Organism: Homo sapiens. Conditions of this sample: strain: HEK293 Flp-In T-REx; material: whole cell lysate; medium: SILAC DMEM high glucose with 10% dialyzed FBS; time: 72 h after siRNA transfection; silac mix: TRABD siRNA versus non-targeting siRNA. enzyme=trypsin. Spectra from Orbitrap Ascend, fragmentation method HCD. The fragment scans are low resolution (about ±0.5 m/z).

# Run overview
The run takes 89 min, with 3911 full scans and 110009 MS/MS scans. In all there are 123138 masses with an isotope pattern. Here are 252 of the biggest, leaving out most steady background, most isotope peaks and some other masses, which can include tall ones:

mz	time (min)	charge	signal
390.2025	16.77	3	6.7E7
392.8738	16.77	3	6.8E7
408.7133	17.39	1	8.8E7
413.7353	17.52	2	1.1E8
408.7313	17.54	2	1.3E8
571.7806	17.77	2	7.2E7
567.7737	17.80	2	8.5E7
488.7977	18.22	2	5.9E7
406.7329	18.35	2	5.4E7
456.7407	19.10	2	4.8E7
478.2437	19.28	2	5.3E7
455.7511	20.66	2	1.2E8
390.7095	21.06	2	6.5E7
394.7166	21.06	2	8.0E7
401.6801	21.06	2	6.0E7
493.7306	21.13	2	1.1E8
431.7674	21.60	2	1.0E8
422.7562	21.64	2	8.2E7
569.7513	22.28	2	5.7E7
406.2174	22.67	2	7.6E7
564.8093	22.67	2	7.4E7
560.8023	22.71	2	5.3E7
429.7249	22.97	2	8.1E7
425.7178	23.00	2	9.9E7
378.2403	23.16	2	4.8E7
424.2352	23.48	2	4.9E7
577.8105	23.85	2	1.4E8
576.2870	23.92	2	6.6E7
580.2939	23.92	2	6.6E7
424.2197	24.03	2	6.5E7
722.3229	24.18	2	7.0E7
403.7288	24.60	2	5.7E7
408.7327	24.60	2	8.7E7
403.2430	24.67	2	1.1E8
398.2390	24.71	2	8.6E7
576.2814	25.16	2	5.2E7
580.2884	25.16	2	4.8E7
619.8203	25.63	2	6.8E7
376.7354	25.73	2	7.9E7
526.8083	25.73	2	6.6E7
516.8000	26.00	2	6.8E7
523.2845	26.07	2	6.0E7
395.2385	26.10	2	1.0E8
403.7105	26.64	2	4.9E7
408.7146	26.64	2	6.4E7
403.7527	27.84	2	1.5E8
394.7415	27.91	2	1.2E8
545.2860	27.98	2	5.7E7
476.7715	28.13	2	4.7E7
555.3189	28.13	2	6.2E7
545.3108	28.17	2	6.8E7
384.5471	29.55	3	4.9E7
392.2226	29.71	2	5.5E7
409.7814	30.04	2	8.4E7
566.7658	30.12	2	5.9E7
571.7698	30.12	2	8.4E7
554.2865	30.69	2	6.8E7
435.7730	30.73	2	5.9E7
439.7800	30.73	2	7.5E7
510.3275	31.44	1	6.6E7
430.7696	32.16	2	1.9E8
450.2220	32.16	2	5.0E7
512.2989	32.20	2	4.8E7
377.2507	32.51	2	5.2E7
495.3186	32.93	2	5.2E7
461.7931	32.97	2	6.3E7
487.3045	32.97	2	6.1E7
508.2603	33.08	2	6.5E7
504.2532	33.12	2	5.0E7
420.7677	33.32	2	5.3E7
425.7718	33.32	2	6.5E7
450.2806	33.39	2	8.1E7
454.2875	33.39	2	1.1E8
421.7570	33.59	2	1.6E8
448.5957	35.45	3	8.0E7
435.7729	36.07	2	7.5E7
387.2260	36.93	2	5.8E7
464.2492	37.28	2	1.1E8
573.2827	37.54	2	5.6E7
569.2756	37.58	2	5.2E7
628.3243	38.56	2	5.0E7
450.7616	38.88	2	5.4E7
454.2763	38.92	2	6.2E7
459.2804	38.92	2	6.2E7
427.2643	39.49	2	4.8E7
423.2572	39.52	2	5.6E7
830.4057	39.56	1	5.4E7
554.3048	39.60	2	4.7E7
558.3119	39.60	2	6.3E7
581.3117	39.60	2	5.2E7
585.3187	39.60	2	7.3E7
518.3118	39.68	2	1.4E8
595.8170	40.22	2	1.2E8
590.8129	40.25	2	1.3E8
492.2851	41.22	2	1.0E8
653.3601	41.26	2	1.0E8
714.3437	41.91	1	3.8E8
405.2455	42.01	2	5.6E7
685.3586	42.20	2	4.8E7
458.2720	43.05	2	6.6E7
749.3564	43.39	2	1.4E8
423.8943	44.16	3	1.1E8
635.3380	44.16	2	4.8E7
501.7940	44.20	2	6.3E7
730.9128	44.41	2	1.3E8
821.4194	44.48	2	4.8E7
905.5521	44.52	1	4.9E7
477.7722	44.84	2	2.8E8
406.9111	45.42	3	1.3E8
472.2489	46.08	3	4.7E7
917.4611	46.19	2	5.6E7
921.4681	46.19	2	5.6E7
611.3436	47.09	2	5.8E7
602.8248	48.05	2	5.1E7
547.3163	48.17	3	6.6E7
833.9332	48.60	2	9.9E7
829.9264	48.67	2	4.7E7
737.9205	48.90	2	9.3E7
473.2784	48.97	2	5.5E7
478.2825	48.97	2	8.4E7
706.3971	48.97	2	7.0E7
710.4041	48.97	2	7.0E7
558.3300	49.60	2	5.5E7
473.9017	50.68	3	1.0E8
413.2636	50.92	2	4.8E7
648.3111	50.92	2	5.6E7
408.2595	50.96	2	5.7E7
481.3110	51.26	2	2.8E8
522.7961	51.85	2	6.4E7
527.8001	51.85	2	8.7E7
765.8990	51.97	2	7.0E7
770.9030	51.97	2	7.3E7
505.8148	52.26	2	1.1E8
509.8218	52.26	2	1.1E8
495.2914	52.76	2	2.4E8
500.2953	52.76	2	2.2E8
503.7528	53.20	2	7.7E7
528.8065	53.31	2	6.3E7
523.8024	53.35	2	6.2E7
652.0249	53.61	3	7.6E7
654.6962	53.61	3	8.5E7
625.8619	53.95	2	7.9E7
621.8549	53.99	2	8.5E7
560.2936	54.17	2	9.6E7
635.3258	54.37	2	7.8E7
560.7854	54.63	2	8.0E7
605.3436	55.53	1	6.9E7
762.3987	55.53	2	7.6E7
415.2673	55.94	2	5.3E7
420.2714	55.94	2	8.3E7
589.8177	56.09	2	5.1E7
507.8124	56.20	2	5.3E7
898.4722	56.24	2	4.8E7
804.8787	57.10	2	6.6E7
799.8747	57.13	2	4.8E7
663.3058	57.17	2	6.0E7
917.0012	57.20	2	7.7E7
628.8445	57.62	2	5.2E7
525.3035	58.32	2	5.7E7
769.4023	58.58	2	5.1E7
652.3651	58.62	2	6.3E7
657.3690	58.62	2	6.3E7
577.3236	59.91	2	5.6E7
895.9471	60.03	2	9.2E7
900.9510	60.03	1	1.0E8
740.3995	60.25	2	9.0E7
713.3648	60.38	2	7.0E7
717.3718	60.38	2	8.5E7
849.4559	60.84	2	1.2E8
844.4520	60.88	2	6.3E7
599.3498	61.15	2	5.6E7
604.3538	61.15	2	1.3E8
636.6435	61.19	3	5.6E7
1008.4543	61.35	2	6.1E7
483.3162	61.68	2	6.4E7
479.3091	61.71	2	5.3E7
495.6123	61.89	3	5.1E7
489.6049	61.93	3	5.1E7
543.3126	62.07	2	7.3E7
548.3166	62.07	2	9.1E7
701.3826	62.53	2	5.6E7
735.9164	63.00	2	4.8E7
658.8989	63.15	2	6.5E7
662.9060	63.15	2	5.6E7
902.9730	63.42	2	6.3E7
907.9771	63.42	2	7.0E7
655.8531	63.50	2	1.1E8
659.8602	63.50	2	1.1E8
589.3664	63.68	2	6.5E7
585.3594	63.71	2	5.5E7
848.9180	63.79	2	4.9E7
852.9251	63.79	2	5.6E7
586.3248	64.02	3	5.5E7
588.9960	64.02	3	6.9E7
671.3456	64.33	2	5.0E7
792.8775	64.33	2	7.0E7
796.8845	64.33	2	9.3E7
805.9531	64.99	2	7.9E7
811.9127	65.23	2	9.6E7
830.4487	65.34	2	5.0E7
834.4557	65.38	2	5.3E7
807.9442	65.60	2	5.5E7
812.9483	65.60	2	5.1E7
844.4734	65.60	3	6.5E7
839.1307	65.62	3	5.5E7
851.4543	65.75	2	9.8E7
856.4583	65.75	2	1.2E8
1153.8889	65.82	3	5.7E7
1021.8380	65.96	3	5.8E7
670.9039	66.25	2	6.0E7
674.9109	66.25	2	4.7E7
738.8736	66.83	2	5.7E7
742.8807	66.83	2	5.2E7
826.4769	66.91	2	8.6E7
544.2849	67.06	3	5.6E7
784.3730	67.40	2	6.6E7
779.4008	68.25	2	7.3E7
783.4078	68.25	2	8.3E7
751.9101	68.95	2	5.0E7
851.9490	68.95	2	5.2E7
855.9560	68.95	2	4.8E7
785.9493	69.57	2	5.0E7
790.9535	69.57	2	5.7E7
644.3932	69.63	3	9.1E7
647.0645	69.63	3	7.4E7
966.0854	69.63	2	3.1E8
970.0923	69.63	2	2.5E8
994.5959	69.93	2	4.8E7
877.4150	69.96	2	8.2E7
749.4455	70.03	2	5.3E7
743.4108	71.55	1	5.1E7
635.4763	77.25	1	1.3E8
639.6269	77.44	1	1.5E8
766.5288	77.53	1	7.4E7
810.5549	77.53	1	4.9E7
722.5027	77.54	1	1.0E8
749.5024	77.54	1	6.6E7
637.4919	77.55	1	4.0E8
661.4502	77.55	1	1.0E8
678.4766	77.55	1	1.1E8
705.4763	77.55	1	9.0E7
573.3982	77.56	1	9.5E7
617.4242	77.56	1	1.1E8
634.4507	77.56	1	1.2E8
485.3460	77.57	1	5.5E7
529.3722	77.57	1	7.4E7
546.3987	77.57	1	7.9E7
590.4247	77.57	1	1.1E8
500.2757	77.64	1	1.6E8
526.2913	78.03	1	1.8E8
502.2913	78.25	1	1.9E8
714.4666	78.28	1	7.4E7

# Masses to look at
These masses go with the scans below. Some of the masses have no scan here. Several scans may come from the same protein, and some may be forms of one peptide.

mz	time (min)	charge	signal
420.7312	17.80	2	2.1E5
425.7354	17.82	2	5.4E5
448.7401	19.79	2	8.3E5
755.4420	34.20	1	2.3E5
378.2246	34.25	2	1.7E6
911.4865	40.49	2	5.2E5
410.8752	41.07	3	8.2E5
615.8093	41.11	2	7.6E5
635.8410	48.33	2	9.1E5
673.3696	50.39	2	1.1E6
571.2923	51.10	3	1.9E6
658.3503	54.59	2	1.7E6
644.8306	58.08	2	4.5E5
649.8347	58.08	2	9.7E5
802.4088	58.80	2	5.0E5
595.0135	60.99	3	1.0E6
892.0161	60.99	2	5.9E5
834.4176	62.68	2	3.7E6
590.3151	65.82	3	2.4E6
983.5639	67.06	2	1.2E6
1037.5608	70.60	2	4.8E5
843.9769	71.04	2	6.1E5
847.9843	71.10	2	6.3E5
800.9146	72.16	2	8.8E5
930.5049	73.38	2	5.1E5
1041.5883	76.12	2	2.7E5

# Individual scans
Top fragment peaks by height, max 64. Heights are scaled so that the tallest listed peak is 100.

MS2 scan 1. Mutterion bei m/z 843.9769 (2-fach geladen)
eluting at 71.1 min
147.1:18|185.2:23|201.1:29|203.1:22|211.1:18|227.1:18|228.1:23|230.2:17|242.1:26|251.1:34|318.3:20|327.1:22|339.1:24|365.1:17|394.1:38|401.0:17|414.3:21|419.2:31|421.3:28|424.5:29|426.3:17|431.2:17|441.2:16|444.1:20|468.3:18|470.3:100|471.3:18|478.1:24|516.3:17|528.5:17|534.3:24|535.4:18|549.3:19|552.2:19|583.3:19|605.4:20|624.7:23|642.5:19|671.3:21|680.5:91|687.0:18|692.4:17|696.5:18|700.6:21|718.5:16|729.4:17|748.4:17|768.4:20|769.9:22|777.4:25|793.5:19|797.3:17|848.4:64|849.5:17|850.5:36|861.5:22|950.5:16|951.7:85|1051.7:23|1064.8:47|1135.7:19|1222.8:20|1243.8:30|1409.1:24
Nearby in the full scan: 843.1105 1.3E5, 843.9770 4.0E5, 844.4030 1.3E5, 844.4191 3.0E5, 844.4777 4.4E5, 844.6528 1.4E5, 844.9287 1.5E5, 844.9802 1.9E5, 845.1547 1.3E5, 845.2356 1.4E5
Peptide call: FMDASALTGIPLPLIK
Est. probability: 99%
Lower-ranked matches: nothing close
Fragment annotation:
147.1 → y1
251.1 → a2
394.1 → b3
470.3 → y4
471.3 → y4 13C
534.3 → b5-H2O
552.2 → b5
583.3 → y5
605.4 → b6-H2O
680.5 → y6
718.5 → b7-H2O
793.5 → y7
850.5 → y8
951.7 → y9
1064.8 → y10
1135.7 → y11
1222.8 → y12

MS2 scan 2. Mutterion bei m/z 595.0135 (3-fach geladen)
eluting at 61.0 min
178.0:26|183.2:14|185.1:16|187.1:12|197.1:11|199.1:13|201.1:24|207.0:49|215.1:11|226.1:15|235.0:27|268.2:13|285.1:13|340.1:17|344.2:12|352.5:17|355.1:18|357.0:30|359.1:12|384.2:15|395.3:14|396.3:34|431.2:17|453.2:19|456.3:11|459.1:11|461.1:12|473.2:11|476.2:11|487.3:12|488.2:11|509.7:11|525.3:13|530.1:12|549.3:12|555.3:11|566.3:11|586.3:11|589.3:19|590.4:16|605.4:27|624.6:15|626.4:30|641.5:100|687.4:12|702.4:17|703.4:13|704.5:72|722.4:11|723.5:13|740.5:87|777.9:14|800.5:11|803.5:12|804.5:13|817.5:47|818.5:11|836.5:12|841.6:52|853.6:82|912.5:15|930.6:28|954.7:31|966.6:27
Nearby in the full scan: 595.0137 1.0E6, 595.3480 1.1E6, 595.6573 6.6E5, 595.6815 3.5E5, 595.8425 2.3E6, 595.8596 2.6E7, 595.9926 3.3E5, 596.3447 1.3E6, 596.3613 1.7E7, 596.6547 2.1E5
Peptide call: DLK(+8.01)PQNLLINTEGAIK(+8.01)
Est. probability: 99%
Lower-ranked matches: nothing close
Fragment annotation:
183.2 → b3++
268.2 → y2
396.3 → y4
525.3 → y5
626.4 → y6
687.4 → b6-NH3
704.5 → b6
722.4 → y7-H2O
740.5 → y7
817.5 → b7
818.5 → b7 13C
836.5 → y8-NH3
853.6 → y8
930.6 → b8
966.6 → y9

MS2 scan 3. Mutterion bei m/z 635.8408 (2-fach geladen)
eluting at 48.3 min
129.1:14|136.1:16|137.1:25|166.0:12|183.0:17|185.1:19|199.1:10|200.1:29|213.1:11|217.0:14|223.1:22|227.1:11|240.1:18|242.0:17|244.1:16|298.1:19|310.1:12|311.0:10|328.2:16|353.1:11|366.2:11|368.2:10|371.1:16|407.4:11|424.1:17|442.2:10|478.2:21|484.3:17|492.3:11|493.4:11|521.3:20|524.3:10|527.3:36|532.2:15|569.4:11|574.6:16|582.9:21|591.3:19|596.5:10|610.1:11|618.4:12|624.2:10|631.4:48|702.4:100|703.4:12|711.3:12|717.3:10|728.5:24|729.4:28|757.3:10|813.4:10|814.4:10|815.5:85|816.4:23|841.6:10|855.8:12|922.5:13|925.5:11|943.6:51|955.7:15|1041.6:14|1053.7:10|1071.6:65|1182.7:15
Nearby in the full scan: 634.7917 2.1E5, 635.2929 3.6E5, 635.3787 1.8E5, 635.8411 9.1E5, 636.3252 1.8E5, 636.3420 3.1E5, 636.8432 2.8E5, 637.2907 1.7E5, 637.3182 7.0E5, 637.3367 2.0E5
Peptide call: AQQQLAFLEGR(+10.01)
Est. probability: 99%
Lower-ranked matches: nothing close
Fragment annotation:
183.0 → b2-NH3
185.1 → y1
200.1 → b2
242.0 → y2
310.1 → b3-H2O
328.2 → b3
353.1 → y3-H2O
371.1 → y3
484.3 → y4
527.3 → y9-H2O++
569.4 → b5
631.4 → y5
702.4 → y6
703.4 → y6 13C
815.5 → y7
816.4 → y7 13C
925.5 → y8-H2O
943.6 → y8
1071.6 → y9
1182.7 → y10-NH3

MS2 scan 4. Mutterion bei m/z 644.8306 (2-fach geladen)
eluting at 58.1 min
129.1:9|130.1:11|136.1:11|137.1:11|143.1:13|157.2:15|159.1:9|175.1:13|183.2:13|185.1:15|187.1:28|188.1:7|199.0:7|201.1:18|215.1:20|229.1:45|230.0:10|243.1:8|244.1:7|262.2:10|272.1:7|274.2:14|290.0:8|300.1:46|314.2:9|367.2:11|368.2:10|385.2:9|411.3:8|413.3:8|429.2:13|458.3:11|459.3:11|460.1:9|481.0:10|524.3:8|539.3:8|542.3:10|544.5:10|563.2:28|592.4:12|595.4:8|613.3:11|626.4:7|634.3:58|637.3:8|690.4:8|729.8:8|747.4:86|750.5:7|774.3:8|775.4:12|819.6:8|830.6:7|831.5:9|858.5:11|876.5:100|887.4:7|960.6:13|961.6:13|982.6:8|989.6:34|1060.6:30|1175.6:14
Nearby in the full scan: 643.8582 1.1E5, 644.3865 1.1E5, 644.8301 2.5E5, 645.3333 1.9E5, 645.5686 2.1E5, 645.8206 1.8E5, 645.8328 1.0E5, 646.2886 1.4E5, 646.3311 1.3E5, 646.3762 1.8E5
Peptide call: LDALEIAC(+57.02)EVR
Est. probability: 99%
Lower-ranked matches: nothing close
Fragment annotation:
157.2 → y1-H2O
175.1 → y1
201.1 → a2
229.1 → b2
272.1 → a3
274.2 → y2
300.1 → b3
385.2 → y3-H2O or a4
413.3 → b4
524.3 → b5-H2O
542.3 → b5
563.2 → y4
634.3 → y5
637.3 → b6-H2O
747.4 → y6
858.5 → y7-H2O or a8
876.5 → y7
989.6 → y8
1060.6 → y9
1175.6 → y10

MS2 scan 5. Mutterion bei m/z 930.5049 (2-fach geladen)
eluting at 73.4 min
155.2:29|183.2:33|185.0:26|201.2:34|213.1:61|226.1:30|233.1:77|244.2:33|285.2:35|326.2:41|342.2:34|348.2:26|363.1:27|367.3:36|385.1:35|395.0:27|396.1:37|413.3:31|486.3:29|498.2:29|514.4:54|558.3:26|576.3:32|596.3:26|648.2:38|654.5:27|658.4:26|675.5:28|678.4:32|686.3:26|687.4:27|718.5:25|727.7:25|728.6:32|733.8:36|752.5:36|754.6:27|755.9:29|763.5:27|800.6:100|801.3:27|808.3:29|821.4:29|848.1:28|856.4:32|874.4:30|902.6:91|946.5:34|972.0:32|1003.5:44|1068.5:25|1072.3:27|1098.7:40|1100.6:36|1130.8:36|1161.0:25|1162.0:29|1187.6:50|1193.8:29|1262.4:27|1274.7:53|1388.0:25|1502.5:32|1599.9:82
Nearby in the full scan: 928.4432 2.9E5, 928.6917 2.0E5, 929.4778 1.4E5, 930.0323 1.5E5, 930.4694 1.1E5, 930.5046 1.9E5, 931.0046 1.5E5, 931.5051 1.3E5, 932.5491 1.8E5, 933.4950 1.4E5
Peptide call: IFPDLSSNDMLLFIVK(+8.01)
Est. probability: 99%
Lower-ranked matches: nothing close
Fragment annotation:
155.2 → y1
233.1 → a2
367.3 → y3
514.4 → y4
558.3 → a5
800.6 → y14++
856.4 → b8-H2O
874.4 → b8
1100.6 → y9
1187.6 → y10
1274.7 → y11
1599.9 → y14

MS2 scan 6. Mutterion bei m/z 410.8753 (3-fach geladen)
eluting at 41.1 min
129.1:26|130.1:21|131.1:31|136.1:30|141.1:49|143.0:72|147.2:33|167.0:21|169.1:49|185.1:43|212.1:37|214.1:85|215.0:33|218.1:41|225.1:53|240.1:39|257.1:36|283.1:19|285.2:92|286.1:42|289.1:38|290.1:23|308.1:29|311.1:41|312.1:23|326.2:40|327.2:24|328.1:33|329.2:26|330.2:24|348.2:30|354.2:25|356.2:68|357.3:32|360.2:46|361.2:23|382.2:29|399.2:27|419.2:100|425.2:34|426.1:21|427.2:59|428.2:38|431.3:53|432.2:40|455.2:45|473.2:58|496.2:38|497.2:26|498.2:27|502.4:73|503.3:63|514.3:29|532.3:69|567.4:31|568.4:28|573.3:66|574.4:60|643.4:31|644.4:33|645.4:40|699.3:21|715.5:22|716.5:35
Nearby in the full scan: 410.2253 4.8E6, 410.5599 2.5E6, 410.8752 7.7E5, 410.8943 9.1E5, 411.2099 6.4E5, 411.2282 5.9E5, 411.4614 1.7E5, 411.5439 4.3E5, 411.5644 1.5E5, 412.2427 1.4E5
Peptide call: SHTFPELAYR(+10.01)
Est. probability: 99%
Lower-ranked matches: nothing close
Fragment annotation:
136.1 → imm Y
167.0 → y1-H2O
185.1 → y1
225.1 → b2
308.1 → b3-H2O
326.2 → b3
348.2 → y2
382.2 → y9+++
419.2 → y3
473.2 → b4
514.3 → y4-H2O
532.3 → y4
699.3 → b6

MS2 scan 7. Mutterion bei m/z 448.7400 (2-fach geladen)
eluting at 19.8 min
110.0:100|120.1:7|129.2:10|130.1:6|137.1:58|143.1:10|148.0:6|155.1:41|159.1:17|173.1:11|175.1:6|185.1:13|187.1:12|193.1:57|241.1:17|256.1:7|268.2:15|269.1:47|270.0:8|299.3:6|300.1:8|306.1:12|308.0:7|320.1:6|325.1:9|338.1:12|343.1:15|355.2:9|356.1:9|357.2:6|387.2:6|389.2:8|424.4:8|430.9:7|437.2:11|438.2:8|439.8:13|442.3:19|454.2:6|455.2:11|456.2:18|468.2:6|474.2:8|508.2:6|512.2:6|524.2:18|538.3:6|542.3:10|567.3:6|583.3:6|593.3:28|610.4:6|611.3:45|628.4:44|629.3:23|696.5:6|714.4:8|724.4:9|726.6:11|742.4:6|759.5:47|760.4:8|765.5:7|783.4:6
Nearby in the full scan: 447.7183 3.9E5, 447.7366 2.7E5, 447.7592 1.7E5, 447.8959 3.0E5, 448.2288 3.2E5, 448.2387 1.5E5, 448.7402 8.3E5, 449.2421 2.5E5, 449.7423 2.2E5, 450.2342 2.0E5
Peptide call: HMSVSSIK(+8.01)
Est. probability: 99%
Lower-ranked matches: nothing close
Fragment annotation:
137.1 → y1-H2O
155.1 → y1
241.1 → a2
268.2 → y2
269.1 → b2
338.1 → b3-H2O
355.2 → y3
356.1 → b3
437.2 → b4-H2O
439.8 → precursor-H2O++
442.3 → y4
455.2 → b4
524.2 → b5-H2O
542.3 → b5
610.4 → y6-H2O
611.3 → b6-H2O or y6-NH3
628.4 → y6
724.4 → b7-H2O
759.5 → y7
760.4 → y7 13C

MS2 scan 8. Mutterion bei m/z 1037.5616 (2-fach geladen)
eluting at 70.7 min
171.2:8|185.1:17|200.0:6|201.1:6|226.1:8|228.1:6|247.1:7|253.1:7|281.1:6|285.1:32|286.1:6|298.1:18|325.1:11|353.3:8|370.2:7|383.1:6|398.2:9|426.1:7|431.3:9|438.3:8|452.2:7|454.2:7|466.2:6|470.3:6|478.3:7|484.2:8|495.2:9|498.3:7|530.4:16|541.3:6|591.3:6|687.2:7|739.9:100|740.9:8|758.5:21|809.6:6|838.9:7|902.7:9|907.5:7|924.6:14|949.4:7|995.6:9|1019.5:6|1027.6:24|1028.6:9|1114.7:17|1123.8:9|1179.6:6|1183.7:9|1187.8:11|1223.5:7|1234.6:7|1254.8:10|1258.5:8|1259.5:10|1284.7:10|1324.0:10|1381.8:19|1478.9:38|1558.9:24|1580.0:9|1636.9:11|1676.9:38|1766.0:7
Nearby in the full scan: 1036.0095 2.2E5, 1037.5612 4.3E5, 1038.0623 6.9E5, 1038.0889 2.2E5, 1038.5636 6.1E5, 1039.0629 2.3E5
Peptide call: GINLPTPPGLSPGDLDVFVR(+10.01)
Est. probability: 99%
Lower-ranked matches: nothing close
Fragment annotation:
171.2 → b2
185.1 → y1
285.1 → b3
370.2 → a4
398.2 → b4
431.3 → y3
478.3 → b5-NH3
495.2 → b5
530.4 → y4
739.9 → y14++
758.5 → y6
1019.5 → a11
1027.6 → y9
1114.7 → y10
1183.7 → b13-H2O
1284.7 → y12
1381.8 → y13
1478.9 → y14
1580.0 → y15
1676.9 → y16

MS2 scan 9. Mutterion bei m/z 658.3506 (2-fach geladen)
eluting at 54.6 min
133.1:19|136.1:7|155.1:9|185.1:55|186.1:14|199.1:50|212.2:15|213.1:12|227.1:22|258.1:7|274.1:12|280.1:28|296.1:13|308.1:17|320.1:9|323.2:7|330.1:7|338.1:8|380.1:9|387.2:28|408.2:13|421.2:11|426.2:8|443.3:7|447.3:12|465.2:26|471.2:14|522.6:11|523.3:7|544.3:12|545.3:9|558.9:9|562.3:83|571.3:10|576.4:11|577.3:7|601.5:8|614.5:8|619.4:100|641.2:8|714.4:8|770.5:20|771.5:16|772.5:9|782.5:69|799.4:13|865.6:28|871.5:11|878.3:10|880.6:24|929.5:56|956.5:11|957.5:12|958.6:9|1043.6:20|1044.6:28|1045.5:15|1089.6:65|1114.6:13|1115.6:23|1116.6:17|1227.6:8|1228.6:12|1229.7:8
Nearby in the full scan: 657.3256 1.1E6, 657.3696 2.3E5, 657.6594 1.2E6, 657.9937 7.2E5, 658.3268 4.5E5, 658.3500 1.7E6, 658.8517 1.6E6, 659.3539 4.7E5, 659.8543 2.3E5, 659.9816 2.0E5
Peptide call: ILC(+57.02)FYGPPGVGK(+8.01)
Est. probability: 99%
Lower-ranked matches: nothing close
Fragment annotation:
136.1 → imm Y
155.1 → y1
199.1 → a2
212.2 → y2
227.1 → b2
387.2 → b3
447.3 → y5-H2O
465.2 → y5 or y9++
562.3 → y6
619.4 → y7
782.5 → y8
929.5 → y9
1089.6 → y10

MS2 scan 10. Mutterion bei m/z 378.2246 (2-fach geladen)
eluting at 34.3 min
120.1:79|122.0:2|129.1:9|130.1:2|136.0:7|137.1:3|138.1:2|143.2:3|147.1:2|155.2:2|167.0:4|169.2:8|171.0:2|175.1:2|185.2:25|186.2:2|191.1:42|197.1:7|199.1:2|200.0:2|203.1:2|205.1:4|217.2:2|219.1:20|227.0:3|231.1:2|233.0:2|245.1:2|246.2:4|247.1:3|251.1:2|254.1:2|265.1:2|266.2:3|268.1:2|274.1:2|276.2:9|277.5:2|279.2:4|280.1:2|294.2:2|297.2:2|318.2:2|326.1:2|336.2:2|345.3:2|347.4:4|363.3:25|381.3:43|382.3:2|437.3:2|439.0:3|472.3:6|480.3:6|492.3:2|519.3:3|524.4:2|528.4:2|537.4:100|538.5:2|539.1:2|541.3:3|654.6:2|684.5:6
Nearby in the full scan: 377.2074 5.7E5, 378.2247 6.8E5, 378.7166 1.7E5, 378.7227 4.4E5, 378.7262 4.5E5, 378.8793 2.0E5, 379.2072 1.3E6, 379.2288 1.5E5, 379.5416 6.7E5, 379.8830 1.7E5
Peptide call: AFGVPVR(+10.01)
Est. probability: 99%
Lower-ranked matches: nothing close
Fragment annotation:
120.1 → imm F
185.2 → y1
191.1 → a2
219.1 → b2
266.2 → y2-H2O
276.2 → b3
363.3 → y3-H2O
381.3 → y3
382.3 → y3 13C
472.3 → b5
480.3 → y4
519.3 → y5-H2O
537.4 → y5
538.5 → y5 13C
684.5 → y6

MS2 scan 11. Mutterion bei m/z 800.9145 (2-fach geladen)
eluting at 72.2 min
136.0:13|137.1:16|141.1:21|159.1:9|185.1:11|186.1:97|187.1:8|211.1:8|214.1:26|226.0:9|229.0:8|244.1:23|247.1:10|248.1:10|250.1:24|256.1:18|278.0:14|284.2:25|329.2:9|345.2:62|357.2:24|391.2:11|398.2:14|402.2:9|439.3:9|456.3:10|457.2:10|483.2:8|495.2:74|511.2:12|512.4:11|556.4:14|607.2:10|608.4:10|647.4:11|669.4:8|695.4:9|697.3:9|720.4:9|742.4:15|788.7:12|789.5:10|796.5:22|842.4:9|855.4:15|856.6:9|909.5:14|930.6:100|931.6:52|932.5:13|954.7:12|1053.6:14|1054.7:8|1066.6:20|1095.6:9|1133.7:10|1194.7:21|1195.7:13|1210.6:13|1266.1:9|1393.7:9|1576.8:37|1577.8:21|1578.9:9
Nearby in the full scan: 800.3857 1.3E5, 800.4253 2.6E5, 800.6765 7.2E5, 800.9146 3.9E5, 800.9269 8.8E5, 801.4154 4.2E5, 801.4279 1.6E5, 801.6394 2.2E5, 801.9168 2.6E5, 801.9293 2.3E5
Peptide call: NYLDWLTSIPWGK(+8.01)
Est. probability: 99%
Lower-ranked matches: nothing close
Fragment annotation:
136.0 → imm Y
137.1 → y1-H2O
159.1 → imm W
250.1 → a2
278.0 → b2
391.2 → b3
398.2 → y3
495.2 → y4
608.4 → y5
695.4 → y6
796.5 → y7
909.5 → y8
1095.6 → y9
1210.6 → y10

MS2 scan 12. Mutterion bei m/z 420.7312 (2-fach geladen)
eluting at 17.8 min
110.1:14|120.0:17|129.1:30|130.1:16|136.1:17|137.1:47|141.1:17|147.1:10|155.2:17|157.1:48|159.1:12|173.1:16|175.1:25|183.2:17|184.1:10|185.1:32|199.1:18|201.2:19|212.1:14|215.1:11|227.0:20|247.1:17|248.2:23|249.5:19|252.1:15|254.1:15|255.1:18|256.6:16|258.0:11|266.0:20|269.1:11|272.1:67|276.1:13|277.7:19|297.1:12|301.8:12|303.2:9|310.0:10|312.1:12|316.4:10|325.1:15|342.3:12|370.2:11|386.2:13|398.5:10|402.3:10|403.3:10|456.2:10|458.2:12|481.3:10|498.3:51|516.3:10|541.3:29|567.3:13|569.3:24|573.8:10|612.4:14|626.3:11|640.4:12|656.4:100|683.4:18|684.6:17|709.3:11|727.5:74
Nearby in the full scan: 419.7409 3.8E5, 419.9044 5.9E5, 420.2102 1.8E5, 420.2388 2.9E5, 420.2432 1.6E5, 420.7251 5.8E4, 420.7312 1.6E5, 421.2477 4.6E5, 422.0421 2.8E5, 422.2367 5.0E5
Peptide call: IASAPEPR
Est. probability: 99%
Lower-ranked matches: nothing close
Fragment annotation:
157.1 → a2 or y1-H2O
175.1 → y1
185.1 → b2
254.1 → b3-H2O or y2-H2O
272.1 → y2 or b3
498.3 → y4
569.3 → y5 or b6
656.4 → y6
727.5 → y7

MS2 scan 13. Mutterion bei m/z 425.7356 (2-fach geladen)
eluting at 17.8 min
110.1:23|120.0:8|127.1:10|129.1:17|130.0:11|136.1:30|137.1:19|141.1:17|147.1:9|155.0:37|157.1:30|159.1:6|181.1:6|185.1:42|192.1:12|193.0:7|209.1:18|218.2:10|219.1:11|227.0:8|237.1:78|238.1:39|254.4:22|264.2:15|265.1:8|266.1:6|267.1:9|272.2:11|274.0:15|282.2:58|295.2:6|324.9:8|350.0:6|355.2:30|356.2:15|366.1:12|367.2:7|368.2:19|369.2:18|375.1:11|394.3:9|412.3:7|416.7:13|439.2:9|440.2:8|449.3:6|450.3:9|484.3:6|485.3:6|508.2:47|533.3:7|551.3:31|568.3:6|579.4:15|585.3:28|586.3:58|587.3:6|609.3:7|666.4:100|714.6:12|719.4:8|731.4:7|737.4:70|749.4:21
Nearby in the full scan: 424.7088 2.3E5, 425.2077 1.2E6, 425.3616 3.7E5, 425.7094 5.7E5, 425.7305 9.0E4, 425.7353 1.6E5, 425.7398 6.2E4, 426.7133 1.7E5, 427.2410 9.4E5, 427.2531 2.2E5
Against scan 12, the neutral mass is about 10.01 Da heavier. Shifted by that mass: scan 12's y4 to 508.2, y6 to 666.4, y7 to 737.4.
Peptide call: IASAPEPR(+10.01)
Est. probability: 99%
Lower-ranked matches: nothing close
Fragment annotation:
157.1 → a2
185.1 → y1 or b2
264.2 → y2-H2O
272.2 → b3
282.2 → y2
394.3 → y3-NH3
412.3 → a5
416.7 → precursor-H2O++
508.2 → y4
551.3 → b6-H2O
579.4 → y5
666.4 → y6
719.4 → y7-H2O
737.4 → y7

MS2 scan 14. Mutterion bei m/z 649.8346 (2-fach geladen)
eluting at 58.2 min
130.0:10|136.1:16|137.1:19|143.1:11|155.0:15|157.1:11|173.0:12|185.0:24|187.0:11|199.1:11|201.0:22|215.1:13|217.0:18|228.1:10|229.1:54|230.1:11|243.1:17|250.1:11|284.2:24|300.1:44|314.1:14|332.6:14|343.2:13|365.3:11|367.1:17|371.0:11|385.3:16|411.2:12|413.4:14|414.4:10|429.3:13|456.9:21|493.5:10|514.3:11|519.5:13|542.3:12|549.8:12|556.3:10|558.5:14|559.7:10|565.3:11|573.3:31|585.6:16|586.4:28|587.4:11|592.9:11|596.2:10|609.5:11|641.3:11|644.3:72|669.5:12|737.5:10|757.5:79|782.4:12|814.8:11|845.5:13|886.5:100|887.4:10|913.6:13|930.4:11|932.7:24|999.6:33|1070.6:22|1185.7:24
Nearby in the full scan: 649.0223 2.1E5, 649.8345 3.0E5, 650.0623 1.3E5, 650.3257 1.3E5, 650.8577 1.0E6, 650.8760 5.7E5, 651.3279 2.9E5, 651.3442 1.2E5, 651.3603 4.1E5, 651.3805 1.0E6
Against scan 4, this peptide measures about 10.01 Da heavier. The peaks in common include scan 4's b2, b3 and b5. Shifted by that mass: scan 4's y1 to 185.0, y2 to 284.2, y4 to 573.3, y5 to 644.3, y6 to 757.5.
Peptide call: LDALEIAC(+57.02)EVR(+10.01)
Est. probability: 99%
Lower-ranked matches: nothing close
Fragment annotation:
185.0 → y1
201.0 → a2
229.1 → b2
284.2 → y2
300.1 → b3
385.3 → a4
413.4 → y3 or b4
542.3 → b5
556.3 → y4-NH3
573.3 → y4
644.3 → y5
757.5 → y6
886.5 → y7
887.4 → y7 13C
999.6 → y8
1070.6 → y9
1185.7 → y10

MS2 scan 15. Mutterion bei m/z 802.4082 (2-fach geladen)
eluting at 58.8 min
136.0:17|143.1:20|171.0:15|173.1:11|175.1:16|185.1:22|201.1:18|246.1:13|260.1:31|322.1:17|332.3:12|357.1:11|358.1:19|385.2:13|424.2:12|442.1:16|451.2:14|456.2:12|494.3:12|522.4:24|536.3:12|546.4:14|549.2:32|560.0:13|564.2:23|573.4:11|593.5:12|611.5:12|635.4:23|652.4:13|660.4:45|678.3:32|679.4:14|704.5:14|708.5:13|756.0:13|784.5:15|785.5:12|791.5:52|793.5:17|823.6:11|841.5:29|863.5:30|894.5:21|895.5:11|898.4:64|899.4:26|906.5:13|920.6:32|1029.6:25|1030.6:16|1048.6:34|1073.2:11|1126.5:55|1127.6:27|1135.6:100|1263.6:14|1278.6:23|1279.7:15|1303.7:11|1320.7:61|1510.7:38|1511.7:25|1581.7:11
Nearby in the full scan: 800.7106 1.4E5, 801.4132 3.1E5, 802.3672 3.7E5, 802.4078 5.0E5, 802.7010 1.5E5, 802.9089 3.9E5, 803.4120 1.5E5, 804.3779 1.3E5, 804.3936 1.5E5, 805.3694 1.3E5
Peptide call: LGIGQSQEMNTLFR(+10.01)
Est. probability: 99%
Lower-ranked matches: nothing close
Fragment annotation:
143.1 → a2
171.0 → b2
185.1 → y1
332.3 → y2
451.2 → b5-H2O
546.4 → y4
660.4 → y5
791.5 → y6
793.5 → precursor-H2O++
920.6 → y7
1048.6 → y8
1135.6 → y9
1263.6 → y10
1303.7 → y11-NH3
1320.7 → y11

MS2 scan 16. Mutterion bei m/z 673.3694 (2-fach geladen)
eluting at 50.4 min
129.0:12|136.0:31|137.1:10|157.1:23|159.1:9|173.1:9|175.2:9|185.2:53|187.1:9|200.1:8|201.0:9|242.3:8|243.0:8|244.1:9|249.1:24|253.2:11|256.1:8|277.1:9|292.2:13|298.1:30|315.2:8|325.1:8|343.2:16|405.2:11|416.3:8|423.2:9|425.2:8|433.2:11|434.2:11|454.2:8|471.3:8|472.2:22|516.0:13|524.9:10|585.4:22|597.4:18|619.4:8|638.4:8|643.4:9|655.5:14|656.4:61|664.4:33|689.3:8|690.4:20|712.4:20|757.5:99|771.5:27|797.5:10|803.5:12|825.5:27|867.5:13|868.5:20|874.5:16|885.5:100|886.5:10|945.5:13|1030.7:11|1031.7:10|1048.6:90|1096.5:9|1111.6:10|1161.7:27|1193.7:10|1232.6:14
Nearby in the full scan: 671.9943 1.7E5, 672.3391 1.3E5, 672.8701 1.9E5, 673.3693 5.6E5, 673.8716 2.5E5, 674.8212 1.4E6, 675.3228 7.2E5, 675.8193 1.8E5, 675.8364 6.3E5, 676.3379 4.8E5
Peptide call: LALYQTAIESAR(+10.01)
Est. probability: 99%
Lower-ranked matches: nothing close
Fragment annotation:
136.0 → imm Y
157.1 → a2
185.2 → y1 or b2
256.1 → y2
298.1 → b3
343.2 → y3
433.2 → a4
472.2 → y4
524.9 → y9++
585.4 → y5
638.4 → y6-H2O
656.4 → y6
664.4 → precursor-H2O++
690.4 → b6
757.5 → y7
867.5 → y8-H2O
874.5 → b8
885.5 → y8
886.5 → y8 13C
1048.6 → y9
1161.7 → y10 or b11
1232.6 → y11

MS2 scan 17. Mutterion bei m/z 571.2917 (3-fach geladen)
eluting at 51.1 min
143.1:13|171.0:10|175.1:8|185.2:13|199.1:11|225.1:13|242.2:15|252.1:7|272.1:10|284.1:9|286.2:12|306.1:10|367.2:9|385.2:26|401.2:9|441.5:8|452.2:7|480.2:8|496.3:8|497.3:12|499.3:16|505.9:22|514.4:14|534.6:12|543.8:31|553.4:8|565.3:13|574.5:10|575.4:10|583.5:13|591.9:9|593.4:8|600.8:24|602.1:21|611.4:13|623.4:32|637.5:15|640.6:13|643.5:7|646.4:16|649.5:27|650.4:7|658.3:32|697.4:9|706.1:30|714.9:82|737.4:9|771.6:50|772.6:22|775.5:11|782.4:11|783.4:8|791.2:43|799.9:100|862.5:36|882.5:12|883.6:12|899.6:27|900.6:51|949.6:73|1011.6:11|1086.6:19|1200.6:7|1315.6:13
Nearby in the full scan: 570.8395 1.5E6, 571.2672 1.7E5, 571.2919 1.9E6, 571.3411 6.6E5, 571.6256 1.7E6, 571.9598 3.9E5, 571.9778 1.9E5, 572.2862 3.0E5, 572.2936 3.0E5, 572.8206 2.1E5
Peptide call: LGLLDNHSSEFNVTR(+10.01)
Est. probability: 99%
Lower-ranked matches: nothing close
Fragment annotation:
171.0 → b2
185.2 → y1
284.1 → b3
286.2 → y2
385.2 → y3
401.2 → y10+++
499.3 → y4
543.8 → y9++
565.3 → precursor-H2O+++
591.9 → y10-H2O++
600.8 → y10++
646.4 → y5
649.5 → y11-H2O++
658.3 → y11++
714.9 → y12++
771.6 → y13++
775.5 → y6
791.2 → y14-H2O++
799.9 → y14++
862.5 → y7
949.6 → y8
1086.6 → y9
1200.6 → y10
1315.6 → y11

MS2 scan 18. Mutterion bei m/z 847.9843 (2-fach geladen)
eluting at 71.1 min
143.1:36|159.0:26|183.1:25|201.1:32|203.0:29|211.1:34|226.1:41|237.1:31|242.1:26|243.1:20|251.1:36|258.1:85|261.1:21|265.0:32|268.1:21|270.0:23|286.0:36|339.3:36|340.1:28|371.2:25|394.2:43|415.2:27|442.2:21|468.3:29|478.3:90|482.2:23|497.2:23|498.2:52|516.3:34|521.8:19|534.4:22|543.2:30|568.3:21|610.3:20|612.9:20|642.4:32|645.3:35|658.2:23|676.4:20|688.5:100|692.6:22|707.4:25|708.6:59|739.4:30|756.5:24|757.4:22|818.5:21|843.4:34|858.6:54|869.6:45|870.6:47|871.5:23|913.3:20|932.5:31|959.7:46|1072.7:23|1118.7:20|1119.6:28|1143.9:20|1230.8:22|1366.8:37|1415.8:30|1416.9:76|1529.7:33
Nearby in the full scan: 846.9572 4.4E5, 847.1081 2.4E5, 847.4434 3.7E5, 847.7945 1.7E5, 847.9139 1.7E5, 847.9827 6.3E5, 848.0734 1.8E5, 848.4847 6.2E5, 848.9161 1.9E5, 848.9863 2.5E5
Relative to scan 1, the neutral mass is about 8.01 Da heavier. Recurring here: scan 1's b3. Moved by the same mass: that scan's y4 to 478.3, y6 to 688.5, y8 to 858.6, y9 to 959.7, y10 to 1072.7.
Peptide call: FMDASALTGIPLPLIK(+8.01)
Est. probability: 99%
Lower-ranked matches: nothing close
Fragment annotation:
251.1 → a2
261.1 → b2-H2O
268.1 → y2
394.2 → b3
478.3 → y4
688.5 → y6
858.6 → y8
959.7 → y9
1072.7 → y10
1143.9 → y11
1230.8 → y12
1416.9 → y14

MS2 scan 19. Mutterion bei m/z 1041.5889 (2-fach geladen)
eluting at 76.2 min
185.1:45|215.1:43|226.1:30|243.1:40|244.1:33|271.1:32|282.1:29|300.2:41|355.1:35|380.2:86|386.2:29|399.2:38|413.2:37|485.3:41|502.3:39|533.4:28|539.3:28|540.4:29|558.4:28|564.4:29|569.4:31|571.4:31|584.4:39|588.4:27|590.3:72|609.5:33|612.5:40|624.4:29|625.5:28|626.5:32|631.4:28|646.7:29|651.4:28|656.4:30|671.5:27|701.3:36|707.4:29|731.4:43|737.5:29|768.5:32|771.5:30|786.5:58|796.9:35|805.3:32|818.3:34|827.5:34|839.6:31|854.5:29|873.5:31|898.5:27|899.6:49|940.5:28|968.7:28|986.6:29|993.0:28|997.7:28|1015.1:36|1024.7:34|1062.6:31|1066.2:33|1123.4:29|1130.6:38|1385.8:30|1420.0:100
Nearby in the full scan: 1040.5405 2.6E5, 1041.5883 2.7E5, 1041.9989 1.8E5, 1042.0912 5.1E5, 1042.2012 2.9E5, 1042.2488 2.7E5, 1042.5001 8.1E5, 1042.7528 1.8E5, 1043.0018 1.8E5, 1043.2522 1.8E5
Peptide call: VSITFDPFLYLPVPLPQK(+8.01)
Est. probability: 90%
Lower-ranked matches: nothing close
Fragment annotation:
282.1 → b3-H2O
300.2 → b3
380.2 → y3
588.4 → y10++
590.3 → y5
671.5 → y6-H2O
768.5 → y7-H2O
786.5 → y7
899.6 → y8
1062.6 → y9
1420.0 → y12

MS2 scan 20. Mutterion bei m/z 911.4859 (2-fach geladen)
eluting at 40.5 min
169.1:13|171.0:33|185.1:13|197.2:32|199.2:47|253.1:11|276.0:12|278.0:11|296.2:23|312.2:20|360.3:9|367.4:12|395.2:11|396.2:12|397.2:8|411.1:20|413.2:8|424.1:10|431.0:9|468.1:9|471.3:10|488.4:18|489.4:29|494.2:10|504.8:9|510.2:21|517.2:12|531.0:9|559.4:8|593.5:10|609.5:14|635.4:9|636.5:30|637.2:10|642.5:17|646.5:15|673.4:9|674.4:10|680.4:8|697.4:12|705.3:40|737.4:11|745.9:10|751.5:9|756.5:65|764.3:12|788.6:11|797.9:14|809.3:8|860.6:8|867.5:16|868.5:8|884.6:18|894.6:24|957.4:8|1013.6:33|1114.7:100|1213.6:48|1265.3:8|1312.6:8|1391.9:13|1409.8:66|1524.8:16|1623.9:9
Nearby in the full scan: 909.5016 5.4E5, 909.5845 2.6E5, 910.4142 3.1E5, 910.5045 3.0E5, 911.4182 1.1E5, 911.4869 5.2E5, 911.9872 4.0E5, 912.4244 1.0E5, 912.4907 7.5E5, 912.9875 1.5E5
Peptide call: VVVDPVVTEQPSTSSAAK(+8.01)
Est. probability: 99%
Lower-ranked matches: nothing close
Fragment annotation:
171.0 → a2
199.2 → b2
395.2 → b4-H2O
413.2 → b4
471.3 → y5
510.2 → b5
609.5 → b6
680.4 → a7
705.3 → y14++
756.5 → y8
809.3 → b8
867.5 → y9-NH3
868.5 → y9-NH3 13C
884.6 → y9
1013.6 → y10
1114.7 → y11
1213.6 → y12
1312.6 → y13
1391.9 → y14-H2O
1409.8 → y14
1524.8 → y15
1623.9 → y16

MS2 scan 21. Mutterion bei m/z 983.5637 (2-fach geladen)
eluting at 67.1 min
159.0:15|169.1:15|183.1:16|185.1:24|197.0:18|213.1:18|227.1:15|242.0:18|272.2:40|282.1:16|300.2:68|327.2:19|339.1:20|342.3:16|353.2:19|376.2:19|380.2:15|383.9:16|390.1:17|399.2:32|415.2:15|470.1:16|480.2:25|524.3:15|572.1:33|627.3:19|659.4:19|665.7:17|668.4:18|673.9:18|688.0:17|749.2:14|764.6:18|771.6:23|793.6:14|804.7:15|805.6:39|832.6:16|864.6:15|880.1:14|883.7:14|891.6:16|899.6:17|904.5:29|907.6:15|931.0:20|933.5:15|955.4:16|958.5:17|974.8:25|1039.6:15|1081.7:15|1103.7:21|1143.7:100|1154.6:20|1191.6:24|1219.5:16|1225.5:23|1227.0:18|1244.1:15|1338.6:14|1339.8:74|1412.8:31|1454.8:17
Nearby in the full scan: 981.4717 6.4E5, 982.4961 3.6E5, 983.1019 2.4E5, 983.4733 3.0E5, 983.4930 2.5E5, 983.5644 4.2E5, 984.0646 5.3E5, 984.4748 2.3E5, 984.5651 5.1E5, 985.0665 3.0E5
Peptide call: WLVIDPVPAAVPTQVAGPK(+8.01)
Est. probability: 85%
Lower-ranked matches: something unlisted (15%)
Fragment annotation:
272.2 → a2
282.1 → b2-H2O
300.2 → b2
380.2 → y4
399.2 → b3
572.1 → y12++
627.3 → b5
805.6 → y8
904.5 → y9
958.5 → y10-NH3
974.8 → precursor-H2O++
1143.7 → y12
1339.8 → y14
1454.8 → y15

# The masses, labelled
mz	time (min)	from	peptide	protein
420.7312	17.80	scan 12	IASAPEPR	CC2D1A
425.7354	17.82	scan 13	IASAPEPR(+10.01)	CC2D1A
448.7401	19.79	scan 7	HMSVSSIK(+8.01)	RPA2
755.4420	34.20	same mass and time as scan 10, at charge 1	AFGVPVR(+10.01)	CDK2
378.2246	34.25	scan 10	AFGVPVR(+10.01)	CDK2
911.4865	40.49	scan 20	VVVDPVVTEQPSTSSAAK(+8.01)	PHIP
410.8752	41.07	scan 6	SHTFPELAYR(+10.01)	FARSB
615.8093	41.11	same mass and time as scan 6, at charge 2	SHTFPELAYR(+10.01)	FARSB
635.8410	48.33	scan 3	AQQQLAFLEGR(+10.01)	CC2D1A
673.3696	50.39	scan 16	LALYQTAIESAR(+10.01)	CC2D1A
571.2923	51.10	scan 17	LGLLDNHSSEFNVTR(+10.01)	LONP1
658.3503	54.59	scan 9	ILC(+57.02)FYGPPGVGK(+8.01)	LONP1
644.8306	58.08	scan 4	LDALEIAC(+57.02)EVR	CC2D1A
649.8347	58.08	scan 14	LDALEIAC(+57.02)EVR(+10.01)	CC2D1A
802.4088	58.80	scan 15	LGIGQSQEMNTLFR(+10.01)	LARP1 (or a close relative)
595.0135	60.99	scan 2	DLK(+8.01)PQNLLINTEGAIK(+8.01)	CDK2
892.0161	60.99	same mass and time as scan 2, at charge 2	DLK(+8.01)PQNLLINTEGAIK(+8.01)	CDK2
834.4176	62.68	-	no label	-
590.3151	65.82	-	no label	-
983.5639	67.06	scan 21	WLVIDPVPAAVPTQVAGPK(+8.01)	CC2D1A
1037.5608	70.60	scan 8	GINLPTPPGLSPGDLDVFVR(+10.01)	CC2D1A
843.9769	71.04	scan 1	FMDASALTGIPLPLIK	CDK2
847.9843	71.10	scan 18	FMDASALTGIPLPLIK(+8.01)	CDK2
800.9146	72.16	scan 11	NYLDWLTSIPWGK(+8.01)	LONP1
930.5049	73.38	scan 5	IFPDLSSNDMLLFIVK(+8.01)	CC2D1A
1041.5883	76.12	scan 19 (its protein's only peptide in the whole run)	VSITFDPFLYLPVPLPQK(+8.01)	USP19 (rests on one peptide)

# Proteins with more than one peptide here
- Scans 1, 2, 10 and 18: 3 peptides of Cyclin-dependent kinase 2 (CDK2, P24941). These scans cover residues 90-105, 127-142 and 151-157 of its 298 residues.
- Scans 3, 4, 5, 8, 12, 13, 14, 16 and 21: 7 peptides of Coiled-coil and C2 domain-containing protein 1A (CC2D1A, Q6P1N0). These scans cover residues 144-155, 218-225, 490-500, 648-683, 758-768 and 806-824 of its 951 residues.
- Scans 9, 11 and 17: 3 peptides of Lon protease homolog, mitochondrial (LONP1, P36776). These scans cover residues 445-472 and 518-529 of its 959 residues.